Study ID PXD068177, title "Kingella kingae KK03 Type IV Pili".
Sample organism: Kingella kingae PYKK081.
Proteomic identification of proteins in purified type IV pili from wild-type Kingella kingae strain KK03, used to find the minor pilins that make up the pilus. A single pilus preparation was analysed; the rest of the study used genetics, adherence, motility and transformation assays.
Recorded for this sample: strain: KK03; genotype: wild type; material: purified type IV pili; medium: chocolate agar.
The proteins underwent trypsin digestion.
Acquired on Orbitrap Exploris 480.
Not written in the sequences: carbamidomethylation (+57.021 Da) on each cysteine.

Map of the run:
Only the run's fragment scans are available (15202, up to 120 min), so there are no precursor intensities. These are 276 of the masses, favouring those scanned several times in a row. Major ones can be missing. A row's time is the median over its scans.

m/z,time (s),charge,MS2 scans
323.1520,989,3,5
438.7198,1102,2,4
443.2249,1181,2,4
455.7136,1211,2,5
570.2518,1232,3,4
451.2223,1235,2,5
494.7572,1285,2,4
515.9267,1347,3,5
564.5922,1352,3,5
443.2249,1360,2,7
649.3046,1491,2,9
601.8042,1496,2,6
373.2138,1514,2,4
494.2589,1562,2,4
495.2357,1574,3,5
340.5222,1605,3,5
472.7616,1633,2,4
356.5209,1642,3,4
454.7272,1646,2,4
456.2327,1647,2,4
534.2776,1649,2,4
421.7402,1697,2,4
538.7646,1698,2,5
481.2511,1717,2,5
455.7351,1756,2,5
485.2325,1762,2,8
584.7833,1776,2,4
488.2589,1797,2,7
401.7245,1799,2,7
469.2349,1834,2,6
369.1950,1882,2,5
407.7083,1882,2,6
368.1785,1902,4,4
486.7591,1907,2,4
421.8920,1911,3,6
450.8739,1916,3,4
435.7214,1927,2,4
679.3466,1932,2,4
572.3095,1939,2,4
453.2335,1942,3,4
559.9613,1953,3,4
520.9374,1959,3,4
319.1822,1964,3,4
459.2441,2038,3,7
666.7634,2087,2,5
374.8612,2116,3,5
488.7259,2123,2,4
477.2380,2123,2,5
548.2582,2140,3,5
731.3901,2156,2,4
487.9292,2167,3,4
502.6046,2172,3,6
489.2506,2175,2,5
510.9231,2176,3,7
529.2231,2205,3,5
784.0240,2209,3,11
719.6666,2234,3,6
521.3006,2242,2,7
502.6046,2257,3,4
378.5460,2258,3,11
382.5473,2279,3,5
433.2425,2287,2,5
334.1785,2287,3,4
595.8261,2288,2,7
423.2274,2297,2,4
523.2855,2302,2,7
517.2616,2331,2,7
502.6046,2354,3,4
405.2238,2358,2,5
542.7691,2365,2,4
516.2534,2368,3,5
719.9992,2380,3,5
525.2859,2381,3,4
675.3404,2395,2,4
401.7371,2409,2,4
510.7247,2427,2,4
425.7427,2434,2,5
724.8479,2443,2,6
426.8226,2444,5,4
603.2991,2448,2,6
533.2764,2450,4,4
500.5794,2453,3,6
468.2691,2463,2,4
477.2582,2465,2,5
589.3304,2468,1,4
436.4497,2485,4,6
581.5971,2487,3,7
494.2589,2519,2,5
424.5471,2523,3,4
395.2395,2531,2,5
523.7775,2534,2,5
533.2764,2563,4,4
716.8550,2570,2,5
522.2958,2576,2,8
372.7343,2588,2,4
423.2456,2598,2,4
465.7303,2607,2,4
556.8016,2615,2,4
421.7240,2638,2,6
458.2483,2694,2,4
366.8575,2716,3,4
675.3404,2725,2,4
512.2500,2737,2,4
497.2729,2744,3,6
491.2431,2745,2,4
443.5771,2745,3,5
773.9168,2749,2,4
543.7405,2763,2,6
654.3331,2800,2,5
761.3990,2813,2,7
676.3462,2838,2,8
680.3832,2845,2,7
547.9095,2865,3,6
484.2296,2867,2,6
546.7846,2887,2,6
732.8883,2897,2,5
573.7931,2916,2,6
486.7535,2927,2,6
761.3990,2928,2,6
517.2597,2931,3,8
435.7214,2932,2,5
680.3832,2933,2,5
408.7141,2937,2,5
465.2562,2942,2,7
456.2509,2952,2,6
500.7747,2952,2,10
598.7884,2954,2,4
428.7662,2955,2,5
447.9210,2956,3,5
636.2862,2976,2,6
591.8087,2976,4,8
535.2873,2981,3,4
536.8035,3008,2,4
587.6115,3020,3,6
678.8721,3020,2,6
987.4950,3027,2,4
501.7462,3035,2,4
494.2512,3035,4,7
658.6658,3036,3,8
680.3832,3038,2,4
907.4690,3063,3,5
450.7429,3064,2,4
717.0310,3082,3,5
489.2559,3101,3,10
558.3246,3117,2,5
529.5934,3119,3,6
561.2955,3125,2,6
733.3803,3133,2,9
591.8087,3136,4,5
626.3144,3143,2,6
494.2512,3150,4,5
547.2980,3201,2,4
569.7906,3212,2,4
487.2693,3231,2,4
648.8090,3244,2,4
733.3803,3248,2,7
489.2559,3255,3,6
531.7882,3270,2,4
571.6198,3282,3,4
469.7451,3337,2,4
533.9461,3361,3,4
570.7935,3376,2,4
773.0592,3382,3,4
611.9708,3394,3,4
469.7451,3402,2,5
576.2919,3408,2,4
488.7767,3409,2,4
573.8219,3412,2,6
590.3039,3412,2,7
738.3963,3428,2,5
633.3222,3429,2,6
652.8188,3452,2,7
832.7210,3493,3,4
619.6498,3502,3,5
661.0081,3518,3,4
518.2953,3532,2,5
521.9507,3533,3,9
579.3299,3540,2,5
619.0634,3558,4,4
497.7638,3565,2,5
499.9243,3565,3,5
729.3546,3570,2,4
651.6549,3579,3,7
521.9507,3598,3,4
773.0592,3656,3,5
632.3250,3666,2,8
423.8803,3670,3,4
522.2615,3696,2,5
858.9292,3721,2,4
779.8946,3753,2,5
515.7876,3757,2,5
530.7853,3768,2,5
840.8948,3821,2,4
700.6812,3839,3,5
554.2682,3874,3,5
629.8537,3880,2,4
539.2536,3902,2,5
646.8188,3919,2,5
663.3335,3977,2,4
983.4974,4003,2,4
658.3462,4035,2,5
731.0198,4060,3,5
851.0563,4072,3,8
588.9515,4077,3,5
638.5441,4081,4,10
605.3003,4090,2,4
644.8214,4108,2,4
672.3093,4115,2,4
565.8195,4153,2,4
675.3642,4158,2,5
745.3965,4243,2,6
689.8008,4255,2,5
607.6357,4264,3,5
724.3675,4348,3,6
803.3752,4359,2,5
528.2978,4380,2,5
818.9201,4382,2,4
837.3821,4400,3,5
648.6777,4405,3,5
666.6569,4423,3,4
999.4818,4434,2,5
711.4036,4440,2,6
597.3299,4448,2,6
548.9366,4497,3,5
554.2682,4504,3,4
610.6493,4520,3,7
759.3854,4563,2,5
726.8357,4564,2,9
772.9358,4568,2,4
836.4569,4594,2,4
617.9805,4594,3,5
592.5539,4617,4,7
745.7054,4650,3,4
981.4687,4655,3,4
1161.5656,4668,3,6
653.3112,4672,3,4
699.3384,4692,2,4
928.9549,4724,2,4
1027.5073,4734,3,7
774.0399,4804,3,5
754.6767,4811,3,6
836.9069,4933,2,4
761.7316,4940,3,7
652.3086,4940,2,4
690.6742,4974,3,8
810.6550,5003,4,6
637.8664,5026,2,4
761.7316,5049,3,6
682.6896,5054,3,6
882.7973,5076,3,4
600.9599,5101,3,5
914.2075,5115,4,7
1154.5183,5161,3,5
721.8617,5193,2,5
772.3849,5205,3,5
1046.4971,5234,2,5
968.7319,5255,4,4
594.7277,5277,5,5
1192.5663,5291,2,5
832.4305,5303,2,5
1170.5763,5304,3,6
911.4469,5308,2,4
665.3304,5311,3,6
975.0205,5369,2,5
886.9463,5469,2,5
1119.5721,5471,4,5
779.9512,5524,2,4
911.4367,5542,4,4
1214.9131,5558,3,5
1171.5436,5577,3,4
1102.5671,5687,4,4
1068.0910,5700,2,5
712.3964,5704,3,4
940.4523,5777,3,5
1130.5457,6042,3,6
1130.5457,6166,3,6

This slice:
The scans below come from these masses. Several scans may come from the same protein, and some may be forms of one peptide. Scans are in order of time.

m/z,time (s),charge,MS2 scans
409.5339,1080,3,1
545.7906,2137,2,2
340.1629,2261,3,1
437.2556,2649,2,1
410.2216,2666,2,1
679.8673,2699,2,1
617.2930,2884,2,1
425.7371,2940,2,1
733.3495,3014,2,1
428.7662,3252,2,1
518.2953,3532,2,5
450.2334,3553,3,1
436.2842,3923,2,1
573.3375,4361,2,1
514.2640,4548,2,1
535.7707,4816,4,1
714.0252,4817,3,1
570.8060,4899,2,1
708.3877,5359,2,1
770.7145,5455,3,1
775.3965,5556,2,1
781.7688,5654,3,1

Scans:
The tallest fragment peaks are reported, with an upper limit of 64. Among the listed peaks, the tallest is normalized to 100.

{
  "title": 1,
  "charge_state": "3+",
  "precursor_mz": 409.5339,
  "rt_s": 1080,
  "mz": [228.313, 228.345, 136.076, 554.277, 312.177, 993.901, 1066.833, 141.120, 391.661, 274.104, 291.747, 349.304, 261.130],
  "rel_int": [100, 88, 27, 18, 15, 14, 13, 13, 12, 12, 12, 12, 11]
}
Top hit: QTASDAVNQHR 60% / another sequence or form 40%
Identified fragments: 554.28 y(4), 312.18 y(2)

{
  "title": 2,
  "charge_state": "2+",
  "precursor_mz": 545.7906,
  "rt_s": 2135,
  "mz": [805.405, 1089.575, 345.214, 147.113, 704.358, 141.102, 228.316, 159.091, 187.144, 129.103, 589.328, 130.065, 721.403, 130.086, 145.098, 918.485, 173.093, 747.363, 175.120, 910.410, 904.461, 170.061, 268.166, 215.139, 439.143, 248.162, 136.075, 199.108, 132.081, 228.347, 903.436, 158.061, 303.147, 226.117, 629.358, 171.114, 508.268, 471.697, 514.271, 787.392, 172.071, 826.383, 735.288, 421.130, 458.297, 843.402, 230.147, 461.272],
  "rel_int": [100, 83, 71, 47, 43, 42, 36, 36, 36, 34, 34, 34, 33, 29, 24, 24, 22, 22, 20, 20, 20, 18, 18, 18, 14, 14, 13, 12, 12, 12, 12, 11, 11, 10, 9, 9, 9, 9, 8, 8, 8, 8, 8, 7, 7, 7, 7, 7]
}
Top hit: ATITDGGNTLK 98%
Identified fragments: 805.41 y(8), 147.11 y(1), 704.36 y(7), 129.10 y(1)-H2O, 589.33 y(6), 130.09 y(1)-NH3, 145.10 a(2), 918.49 y(9), 173.09 b(2), 268.17 b(3)-H2O, 787.39 y(8)-H2O

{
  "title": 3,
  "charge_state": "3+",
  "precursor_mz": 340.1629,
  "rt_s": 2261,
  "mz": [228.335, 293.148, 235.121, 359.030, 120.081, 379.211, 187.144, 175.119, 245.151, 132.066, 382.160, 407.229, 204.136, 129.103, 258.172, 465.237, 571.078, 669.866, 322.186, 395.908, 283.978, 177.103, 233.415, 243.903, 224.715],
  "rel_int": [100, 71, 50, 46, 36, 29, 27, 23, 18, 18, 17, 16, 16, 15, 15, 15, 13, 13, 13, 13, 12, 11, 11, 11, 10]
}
Top hit: PHFEEGFR 95%
Identified fragments: 235.12 b(2), 120.08 immonium F, 379.21 y(3), 175.12 y(1), 322.19 y(2)

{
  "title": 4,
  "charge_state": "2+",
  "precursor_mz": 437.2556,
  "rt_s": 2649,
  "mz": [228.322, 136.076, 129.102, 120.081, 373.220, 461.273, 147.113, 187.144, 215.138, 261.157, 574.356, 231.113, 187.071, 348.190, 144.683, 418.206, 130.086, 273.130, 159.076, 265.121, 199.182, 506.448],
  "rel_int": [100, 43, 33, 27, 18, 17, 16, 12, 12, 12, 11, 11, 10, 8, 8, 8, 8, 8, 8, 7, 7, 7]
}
Top hit: ADILISNK 99%
Identified fragments: 129.10 y(1)-H2O, 461.27 y(4), 147.11 y(1), 261.16 y(2), 574.36 y(5), 187.07 b(2), 348.19 y(3), 130.09 y(1)-NH3, 159.08 a(2)

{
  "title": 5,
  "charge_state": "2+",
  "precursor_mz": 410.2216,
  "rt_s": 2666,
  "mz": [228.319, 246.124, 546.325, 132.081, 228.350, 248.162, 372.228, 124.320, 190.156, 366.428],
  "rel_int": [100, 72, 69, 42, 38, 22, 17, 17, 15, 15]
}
Top hit: SWGLQTK 90%
Identified fragments: 246.12 a(2), 546.33 y(5), 248.16 y(2)

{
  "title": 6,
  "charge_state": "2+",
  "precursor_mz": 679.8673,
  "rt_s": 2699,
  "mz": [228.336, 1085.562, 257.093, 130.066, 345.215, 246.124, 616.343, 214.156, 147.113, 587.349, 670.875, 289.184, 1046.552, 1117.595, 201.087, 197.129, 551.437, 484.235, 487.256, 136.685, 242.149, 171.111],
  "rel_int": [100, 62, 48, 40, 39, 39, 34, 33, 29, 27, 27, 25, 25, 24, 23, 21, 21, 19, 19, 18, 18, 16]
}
Top hit: QLAETSIAQQAAK 90%
Identified fragments: 616.34 y(6), 214.16 a(2), 147.11 y(1), 670.88 precursor-H2O 2+, 289.18 y(3), 1046.55 y(10), 1117.60 y(11), 242.15 b(2)

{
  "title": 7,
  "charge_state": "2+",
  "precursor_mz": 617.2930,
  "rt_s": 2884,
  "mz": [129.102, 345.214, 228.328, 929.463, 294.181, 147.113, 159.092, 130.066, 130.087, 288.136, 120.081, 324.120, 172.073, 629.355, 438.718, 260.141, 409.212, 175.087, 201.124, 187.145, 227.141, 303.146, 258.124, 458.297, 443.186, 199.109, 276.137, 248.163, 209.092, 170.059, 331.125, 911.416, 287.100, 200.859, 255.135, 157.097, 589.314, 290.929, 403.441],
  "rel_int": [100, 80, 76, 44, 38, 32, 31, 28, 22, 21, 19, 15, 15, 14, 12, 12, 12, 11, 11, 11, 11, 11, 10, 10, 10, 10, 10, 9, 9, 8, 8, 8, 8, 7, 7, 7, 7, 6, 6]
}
Top hit: none found

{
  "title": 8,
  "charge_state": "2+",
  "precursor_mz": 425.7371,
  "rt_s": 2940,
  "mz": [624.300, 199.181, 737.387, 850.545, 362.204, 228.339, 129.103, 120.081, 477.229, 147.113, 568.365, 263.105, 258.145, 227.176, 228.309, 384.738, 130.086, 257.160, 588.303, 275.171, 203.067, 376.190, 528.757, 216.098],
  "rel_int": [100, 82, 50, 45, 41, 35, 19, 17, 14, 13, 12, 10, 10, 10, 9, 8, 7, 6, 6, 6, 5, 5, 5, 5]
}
Top hit: ILFDSQK 99%
Identified fragments: 624.30 y(5), 199.18 a(2), 737.39 y(6), 362.20 y(3), 129.10 y(1)-H2O, 120.08 immonium F, 477.23 y(4), 147.11 y(1), 263.11 int. FD, 258.15 y(2)-NH3, 227.18 b(2), 130.09 y(1)-NH3, 257.16 y(2)-H2O, 275.17 y(2), 203.07 int. DS, 376.19 int. LFD, 216.10 int. SQ

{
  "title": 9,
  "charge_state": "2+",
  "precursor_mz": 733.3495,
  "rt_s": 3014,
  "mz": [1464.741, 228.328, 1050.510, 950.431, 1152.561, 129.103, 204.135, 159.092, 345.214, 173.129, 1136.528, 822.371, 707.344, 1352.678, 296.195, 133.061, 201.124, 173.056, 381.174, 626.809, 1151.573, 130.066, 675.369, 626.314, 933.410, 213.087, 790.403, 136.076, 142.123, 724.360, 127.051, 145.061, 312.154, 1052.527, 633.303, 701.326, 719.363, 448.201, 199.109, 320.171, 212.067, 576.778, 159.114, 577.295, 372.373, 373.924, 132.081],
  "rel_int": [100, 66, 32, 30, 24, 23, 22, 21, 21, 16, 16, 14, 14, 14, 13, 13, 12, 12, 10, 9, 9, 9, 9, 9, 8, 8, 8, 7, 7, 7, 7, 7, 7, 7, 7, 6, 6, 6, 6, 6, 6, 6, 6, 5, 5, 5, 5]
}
Top hit: ETVSVQDYTGPNR 90%
Identified fragments: 950.43 y(8), 1136.53 y(10), 822.37 y(7), 707.34 y(6), 626.31 b(6)-H2O, 933.41 y(8)-NH3, 213.09 b(2)-H2O, 136.08 immonium Y, 312.15 b(3)-H2O

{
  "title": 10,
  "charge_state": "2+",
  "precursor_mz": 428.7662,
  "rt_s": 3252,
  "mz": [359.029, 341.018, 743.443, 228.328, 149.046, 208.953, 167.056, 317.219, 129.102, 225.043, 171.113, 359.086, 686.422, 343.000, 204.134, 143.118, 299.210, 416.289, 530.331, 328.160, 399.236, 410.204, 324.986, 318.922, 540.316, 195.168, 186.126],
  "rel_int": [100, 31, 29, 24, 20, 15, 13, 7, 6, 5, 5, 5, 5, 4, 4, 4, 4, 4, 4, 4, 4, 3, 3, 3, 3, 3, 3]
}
Top hit: LGGVNVLGK 99%
Identified fragments: 743.44 y(8), 317.22 y(3), 129.10 y(1)-H2O, 171.11 b(2), 686.42 y(7), 204.13 y(2), 143.12 a(2), 299.21 y(3)-H2O, 416.29 y(4), 530.33 y(5), 328.16 int. GGVN, 540.32 b(6), 186.13 y(2)-H2O

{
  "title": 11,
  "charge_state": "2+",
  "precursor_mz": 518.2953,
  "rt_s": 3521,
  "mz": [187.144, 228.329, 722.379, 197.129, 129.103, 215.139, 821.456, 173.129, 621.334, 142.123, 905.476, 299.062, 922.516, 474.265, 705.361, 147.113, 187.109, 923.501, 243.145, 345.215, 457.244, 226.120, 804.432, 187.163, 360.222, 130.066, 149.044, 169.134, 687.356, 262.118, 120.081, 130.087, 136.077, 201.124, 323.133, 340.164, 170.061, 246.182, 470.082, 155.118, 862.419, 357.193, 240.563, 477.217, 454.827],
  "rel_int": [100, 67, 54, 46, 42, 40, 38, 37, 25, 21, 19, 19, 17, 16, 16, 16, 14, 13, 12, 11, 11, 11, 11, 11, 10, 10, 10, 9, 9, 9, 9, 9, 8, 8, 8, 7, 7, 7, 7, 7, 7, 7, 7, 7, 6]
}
Top hit: LTGYLNQVK 95%
Identified fragments: 187.14 a(2), 197.13 b(2)-H2O, 129.10 y(1)-H2O, 215.14 b(2), 821.46 y(7), 905.48 y(8)-NH3, 147.11 y(1), 804.43 y(7)-NH3, 130.09 y(1)-NH3, 136.08 immonium Y, 246.18 y(2)

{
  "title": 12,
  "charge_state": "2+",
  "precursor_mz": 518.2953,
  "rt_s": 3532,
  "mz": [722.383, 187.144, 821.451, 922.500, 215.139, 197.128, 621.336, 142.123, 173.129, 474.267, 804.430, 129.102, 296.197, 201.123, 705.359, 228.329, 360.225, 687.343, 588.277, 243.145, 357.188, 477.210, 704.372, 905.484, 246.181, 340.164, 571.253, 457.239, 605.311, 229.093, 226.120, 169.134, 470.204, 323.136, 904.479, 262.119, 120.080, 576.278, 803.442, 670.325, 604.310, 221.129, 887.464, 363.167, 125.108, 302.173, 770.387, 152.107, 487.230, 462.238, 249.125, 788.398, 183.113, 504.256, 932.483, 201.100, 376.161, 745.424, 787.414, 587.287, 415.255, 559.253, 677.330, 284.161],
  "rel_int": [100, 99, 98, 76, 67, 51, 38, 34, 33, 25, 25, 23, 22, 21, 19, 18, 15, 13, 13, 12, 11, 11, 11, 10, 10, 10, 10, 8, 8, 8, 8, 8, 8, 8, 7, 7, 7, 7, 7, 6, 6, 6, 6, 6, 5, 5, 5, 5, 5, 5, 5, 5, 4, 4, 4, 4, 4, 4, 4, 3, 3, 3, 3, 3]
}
The same precursor as scan 11 and at about the same time. Shared peaks include scan 11's b(2), y(2) and y(7).
Top hit: LTGYLNQVK 90%
Identified fragments: 187.14 a(2), 821.45 y(7), 922.50 y(8), 215.14 b(2), 197.13 b(2)-H2O, 804.43 y(7)-NH3, 129.10 y(1)-H2O, 905.48 y(8)-NH3, 246.18 y(2), 904.48 y(8)-H2O

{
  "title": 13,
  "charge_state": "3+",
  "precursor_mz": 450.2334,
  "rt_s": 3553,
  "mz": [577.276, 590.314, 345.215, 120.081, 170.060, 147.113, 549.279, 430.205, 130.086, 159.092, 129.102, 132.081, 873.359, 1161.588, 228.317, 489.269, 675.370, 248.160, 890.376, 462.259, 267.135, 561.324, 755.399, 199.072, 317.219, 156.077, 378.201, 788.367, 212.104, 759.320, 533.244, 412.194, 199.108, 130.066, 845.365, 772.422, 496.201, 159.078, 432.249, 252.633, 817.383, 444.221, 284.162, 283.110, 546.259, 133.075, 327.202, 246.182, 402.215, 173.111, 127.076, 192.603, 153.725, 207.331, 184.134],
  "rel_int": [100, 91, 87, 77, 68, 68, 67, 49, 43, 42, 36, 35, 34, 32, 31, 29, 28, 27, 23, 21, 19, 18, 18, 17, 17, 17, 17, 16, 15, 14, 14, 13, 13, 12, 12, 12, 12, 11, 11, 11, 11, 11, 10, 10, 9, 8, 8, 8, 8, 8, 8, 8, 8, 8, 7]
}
Top hit: DRGTFPNVDSLK 99%
Identified fragments: 577.28 b(5), 120.08 immonium F, 147.11 y(1), 549.28 a(5), 430.21 b(4), 130.09 y(1)-NH3, 129.10 y(1)-H2O, 675.37 y(6), 462.26 y(4), 561.32 y(5), 755.40 y(7)-NH3, 156.08 b(3)-H2O 2+, 378.20 y(7)-NH3 2+, 788.37 b(7), 412.19 b(4)-H2O, 772.42 y(7), 444.22 b(8) 2+

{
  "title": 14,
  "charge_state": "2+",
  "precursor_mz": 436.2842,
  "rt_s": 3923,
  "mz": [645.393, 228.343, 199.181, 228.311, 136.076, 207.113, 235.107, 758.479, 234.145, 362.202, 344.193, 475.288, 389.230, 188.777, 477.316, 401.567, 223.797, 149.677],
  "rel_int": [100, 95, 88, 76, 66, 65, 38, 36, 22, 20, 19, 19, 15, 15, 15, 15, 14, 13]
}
Top hit: ILGILQSK 99%
Identified fragments: 645.39 y(6), 199.18 a(2), 758.48 y(7), 234.15 y(2), 362.20 y(3), 344.19 y(3)-H2O, 475.29 y(4)

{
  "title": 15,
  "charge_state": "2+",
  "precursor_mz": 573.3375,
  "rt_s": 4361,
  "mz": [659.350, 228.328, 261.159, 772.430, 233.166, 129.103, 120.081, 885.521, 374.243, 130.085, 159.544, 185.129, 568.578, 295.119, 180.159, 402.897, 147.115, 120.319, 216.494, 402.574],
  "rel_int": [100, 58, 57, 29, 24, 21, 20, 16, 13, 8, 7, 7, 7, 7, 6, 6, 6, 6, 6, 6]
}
Top hit: LFILPASQTR 90%
Identified fragments: 659.35 y(6), 261.16 b(2), 772.43 y(7), 233.17 a(2), 120.08 immonium F, 885.52 y(8), 374.24 b(3)

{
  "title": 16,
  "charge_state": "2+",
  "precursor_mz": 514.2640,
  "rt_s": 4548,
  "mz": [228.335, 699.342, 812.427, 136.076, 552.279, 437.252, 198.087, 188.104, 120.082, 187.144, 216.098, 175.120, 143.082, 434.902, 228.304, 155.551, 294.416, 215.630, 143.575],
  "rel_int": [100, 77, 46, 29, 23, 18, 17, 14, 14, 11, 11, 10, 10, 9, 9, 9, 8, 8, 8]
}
Top hit: NTLFDYVR 99%
Identified fragments: 699.34 y(5), 812.43 y(6), 136.08 immonium Y, 552.28 y(4), 437.25 y(3), 198.09 b(2)-H2O, 188.10 a(2), 120.08 immonium F, 216.10 b(2), 175.12 y(1)

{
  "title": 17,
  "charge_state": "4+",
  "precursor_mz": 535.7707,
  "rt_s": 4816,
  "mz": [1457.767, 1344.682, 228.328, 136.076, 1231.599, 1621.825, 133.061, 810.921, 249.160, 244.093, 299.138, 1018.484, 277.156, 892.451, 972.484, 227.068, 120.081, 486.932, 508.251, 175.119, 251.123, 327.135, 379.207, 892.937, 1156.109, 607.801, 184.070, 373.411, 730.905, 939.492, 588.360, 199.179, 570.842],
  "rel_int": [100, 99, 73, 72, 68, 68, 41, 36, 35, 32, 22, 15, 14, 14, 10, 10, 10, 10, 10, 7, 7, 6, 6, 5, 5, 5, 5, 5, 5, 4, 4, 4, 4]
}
Top hit: DQLYYLIGRPHFEEGFR 99%
Identified fragments: 1457.77 y(12), 1344.68 y(11), 136.08 immonium Y, 1231.60 y(10), 810.92 y(13) 2+, 249.16 int. LY-CO, 244.09 b(2), 299.14 int. YY-CO, 1018.48 y(8), 277.16 int. LY, 892.45 y(14) 2+, 227.07 b(2)-NH3, 120.08 immonium F, 508.25 y(4), 175.12 y(1), 327.14 int. YY, 379.21 y(3)

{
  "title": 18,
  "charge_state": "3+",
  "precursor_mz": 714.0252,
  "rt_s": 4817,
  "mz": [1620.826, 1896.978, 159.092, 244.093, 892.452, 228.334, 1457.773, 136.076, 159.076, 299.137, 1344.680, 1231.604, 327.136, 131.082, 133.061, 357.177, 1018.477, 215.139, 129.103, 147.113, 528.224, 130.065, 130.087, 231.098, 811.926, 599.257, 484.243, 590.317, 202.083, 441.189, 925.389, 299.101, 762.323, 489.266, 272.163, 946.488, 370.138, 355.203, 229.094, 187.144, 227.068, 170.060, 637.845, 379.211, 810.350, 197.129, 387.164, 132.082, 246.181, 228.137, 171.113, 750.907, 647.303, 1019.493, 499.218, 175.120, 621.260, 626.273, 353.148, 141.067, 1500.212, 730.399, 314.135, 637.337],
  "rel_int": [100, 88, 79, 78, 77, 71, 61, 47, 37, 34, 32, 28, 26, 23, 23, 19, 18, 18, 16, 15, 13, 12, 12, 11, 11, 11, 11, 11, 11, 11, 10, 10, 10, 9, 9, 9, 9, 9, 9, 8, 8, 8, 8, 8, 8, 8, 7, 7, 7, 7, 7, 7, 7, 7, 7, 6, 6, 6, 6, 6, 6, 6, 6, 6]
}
The same neutral mass as scan 17, in a different charge state and at about the same time. Recurring here: that scan's b(2), y(1), y(3), y(8), y(10), y(11), y(12) and y(14) 2+.
Top hit: DQLYYLIGRPHFEEGFR 99%
Identified fragments: 1620.83 y(13), 1896.98 y(15), 244.09 b(2), 892.45 y(14) 2+, 1457.77 y(12), 136.08 immonium Y, 299.14 int. YY-CO, 1344.68 y(11), 1231.60 y(10), 327.14 int. YY, 357.18 b(3), 1018.48 y(8), 227.07 b(2)-NH3, 379.21 y(3), 171.11 int. IG, 175.12 y(1)

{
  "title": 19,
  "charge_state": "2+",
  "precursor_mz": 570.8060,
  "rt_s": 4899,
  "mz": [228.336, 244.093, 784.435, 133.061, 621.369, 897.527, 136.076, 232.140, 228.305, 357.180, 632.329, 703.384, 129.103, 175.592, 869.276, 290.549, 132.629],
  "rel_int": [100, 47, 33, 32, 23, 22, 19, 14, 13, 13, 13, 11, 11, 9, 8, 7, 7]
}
Compared with scan 18, this peptide measures about 999.46 Da lighter. Recurring here: that scan's b(2) and b(3). Moved by the same mass: scan 18's y(13) to 621.37 (y(5) here), y(15) to 897.53 (y(7) here).
Top hit: DQLYYLIGR 99%
Identified fragments: 244.09 b(2), 784.44 y(6), 621.37 y(5), 897.53 y(7), 136.08 immonium Y, 232.14 y(2), 357.18 b(3)

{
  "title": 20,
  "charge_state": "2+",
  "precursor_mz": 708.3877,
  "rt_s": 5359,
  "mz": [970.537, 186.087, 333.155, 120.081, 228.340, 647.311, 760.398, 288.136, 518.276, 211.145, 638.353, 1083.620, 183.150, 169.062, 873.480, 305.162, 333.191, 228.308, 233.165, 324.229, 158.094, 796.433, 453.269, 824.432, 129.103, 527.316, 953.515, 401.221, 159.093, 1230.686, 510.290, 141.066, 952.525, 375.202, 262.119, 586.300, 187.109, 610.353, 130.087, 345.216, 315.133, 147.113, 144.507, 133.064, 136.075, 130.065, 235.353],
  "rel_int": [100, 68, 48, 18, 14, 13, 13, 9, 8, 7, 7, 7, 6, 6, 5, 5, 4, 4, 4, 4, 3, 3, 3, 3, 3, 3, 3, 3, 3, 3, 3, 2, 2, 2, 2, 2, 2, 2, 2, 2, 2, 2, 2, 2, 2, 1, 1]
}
Top hit: ANFLPLIEGQWK 99%
Identified fragments: 970.54 y(8), 186.09 b(2), 333.16 b(3), 120.08 immonium F, 647.31 y(5), 760.40 y(6), 518.28 y(4), 211.15 int. LP, 638.35 int. PLIEGQ, 1083.62 y(9), 183.15 int. LP-CO, 169.06 b(2)-NH3, 873.48 y(7), 305.16 a(3), 333.19 y(2), 324.23 int. LPL, 158.09 a(2), 453.27 int. PLIE, 129.10 y(1)-H2O, 953.52 y(8)-NH3, 159.09 immonium W, 1230.69 y(10), 510.29 int. PLIEG, 952.53 y(8)-H2O, 375.20 int. NFL, 262.12 int. NF, 130.09 y(1)-NH3, 315.13 int. EGQ, 147.11 y(1)

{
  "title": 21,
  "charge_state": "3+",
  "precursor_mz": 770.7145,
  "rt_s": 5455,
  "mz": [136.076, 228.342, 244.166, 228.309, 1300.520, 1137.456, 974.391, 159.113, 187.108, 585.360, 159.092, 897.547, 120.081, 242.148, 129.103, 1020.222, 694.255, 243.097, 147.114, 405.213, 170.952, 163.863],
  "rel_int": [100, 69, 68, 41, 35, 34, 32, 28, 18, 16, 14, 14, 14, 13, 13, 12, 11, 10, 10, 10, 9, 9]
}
Top hit: SDLQHDDYYYLQALLIDPK 90%
Identified fragments: 136.08 immonium Y, 244.17 y(2), 1300.52 b(10), 1137.46 b(9), 974.39 b(8), 585.36 y(5), 897.55 y(8), 129.10 y(1)-H2O, 147.11 y(1), 405.21 int. YLQ

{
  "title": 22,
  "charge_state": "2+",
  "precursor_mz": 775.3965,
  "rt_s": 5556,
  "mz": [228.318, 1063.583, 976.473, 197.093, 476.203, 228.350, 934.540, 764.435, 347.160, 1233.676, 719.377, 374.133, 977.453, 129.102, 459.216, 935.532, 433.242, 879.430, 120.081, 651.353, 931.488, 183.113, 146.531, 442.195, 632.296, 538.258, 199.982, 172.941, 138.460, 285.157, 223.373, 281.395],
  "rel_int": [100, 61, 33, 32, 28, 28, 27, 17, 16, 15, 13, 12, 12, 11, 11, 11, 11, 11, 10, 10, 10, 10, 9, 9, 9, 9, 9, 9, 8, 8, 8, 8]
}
Top hit: SDNGLEGLLIFTDR 99%
Identified fragments: 1063.58 y(9), 934.54 y(8), 764.44 y(6), 1233.68 y(11), 374.13 b(4), 120.08 immonium F, 651.35 y(5), 538.26 y(4), 285.16 int. NGL

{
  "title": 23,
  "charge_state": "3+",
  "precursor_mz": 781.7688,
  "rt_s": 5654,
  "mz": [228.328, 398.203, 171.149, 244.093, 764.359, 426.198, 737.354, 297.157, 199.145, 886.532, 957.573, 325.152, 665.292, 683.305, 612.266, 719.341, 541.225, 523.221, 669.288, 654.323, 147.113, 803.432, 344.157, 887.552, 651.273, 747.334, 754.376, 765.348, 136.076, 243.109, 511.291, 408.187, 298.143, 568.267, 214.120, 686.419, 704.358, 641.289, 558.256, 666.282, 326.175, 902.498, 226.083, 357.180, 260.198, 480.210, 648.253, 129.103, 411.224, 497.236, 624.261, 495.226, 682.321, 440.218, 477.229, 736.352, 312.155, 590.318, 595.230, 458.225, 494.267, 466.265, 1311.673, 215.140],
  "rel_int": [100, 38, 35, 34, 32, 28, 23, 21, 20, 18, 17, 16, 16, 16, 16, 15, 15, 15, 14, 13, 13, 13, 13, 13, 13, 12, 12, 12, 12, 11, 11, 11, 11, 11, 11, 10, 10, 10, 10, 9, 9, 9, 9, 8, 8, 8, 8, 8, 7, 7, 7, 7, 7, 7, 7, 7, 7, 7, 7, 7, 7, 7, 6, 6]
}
Top hit: VVYDLVNVIQNEASLNQALIK 99%
Identified fragments: 171.15 a(2), 199.15 b(2), 886.53 y(8), 957.57 y(9), 147.11 y(1), 803.43 b(7), 136.08 immonium Y, 686.42 y(6), 902.50 b(8), 260.20 y(2), 129.10 y(1)-H2O, 477.23 b(4), 590.32 b(5), 1311.67 y(12)-NH3

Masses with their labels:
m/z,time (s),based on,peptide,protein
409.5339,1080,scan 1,QTASDAVNQHR (uncertain),"tbp1, if the peptide is right"
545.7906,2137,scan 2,ATITDGGNTLK,Uncharacterized protein conserved in bacteria (A0AAX2J4E2)
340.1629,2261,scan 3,PHFEEGFR,SmpA / OmlA family (A0AAX2J251)
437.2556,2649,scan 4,ADILISNK,tbp1
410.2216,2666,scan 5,SWGLQTK,tbp1
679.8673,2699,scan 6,QLAETSIAQQAAK,tbp1
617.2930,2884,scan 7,no label,-
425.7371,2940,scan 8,ILFDSQK,SmpA / OmlA family (A0AAX2J251)
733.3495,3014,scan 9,ETVSVQDYTGPNR,tbp1
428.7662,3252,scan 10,LGGVNVLGK,tbp1
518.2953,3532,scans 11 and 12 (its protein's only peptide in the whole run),LTGYLNQVK,Pseudoazurin (A0AAX2J6J7) (rests on one peptide)
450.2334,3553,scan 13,DRGTFPNVDSLK,SmpA / OmlA family (A0AAX2J251)
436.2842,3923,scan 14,ILGILQSK,Septum site-determining protein MinD (A0AAX2J456)
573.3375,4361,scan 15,LFILPASQTR,Septum site-determining protein MinD (A0AAX2J456)
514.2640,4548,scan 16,NTLFDYVR,tbp1
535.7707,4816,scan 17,DQLYYLIGRPHFEEGFR,SmpA / OmlA family (A0AAX2J251)
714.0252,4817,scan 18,DQLYYLIGRPHFEEGFR,SmpA / OmlA family (A0AAX2J251)
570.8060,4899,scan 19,DQLYYLIGR,SmpA / OmlA family (A0AAX2J251)
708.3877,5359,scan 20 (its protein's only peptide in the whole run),ANFLPLIEGQWK,Nickel uptake substrate-specific transmembrane region (A0AAX2J557) (rests on one peptide)
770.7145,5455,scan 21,SDLQHDDYYYLQALLIDPK,tbp1
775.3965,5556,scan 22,SDNGLEGLLIFTDR,tbp1
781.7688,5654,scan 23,VVYDLVNVIQNEASLNQALIK,Septum site-determining protein MinD (A0AAX2J456)

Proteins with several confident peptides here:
- Scans 3, 8, 13, 17, 18 and 19: 5 peptides of SmpA / OmlA family (NCTC10529_00407, A0AAX2J251). These scans cover residues 51-62, 71-87 and 114-120 of its 165 residues.
- Scans 4, 5, 6, 9, 10, 16, 21 and 22: 8 peptides of Transferrin-binding protein 1 (tbp1, A0AAX2J1Y2). These scans cover residues 186-192, 212-225, 285-297, 412-419, 501-519, 533-540, 734-742 and 827-839 of its 915 residues. Scan 1 may belong here too.
- Scans 14, 15 and 23: 3 peptides of Septum site-determining protein MinD (minD_2, A0AAX2J456). These scans cover residues 56-76, 83-92 and 156-163 of its 269 residues.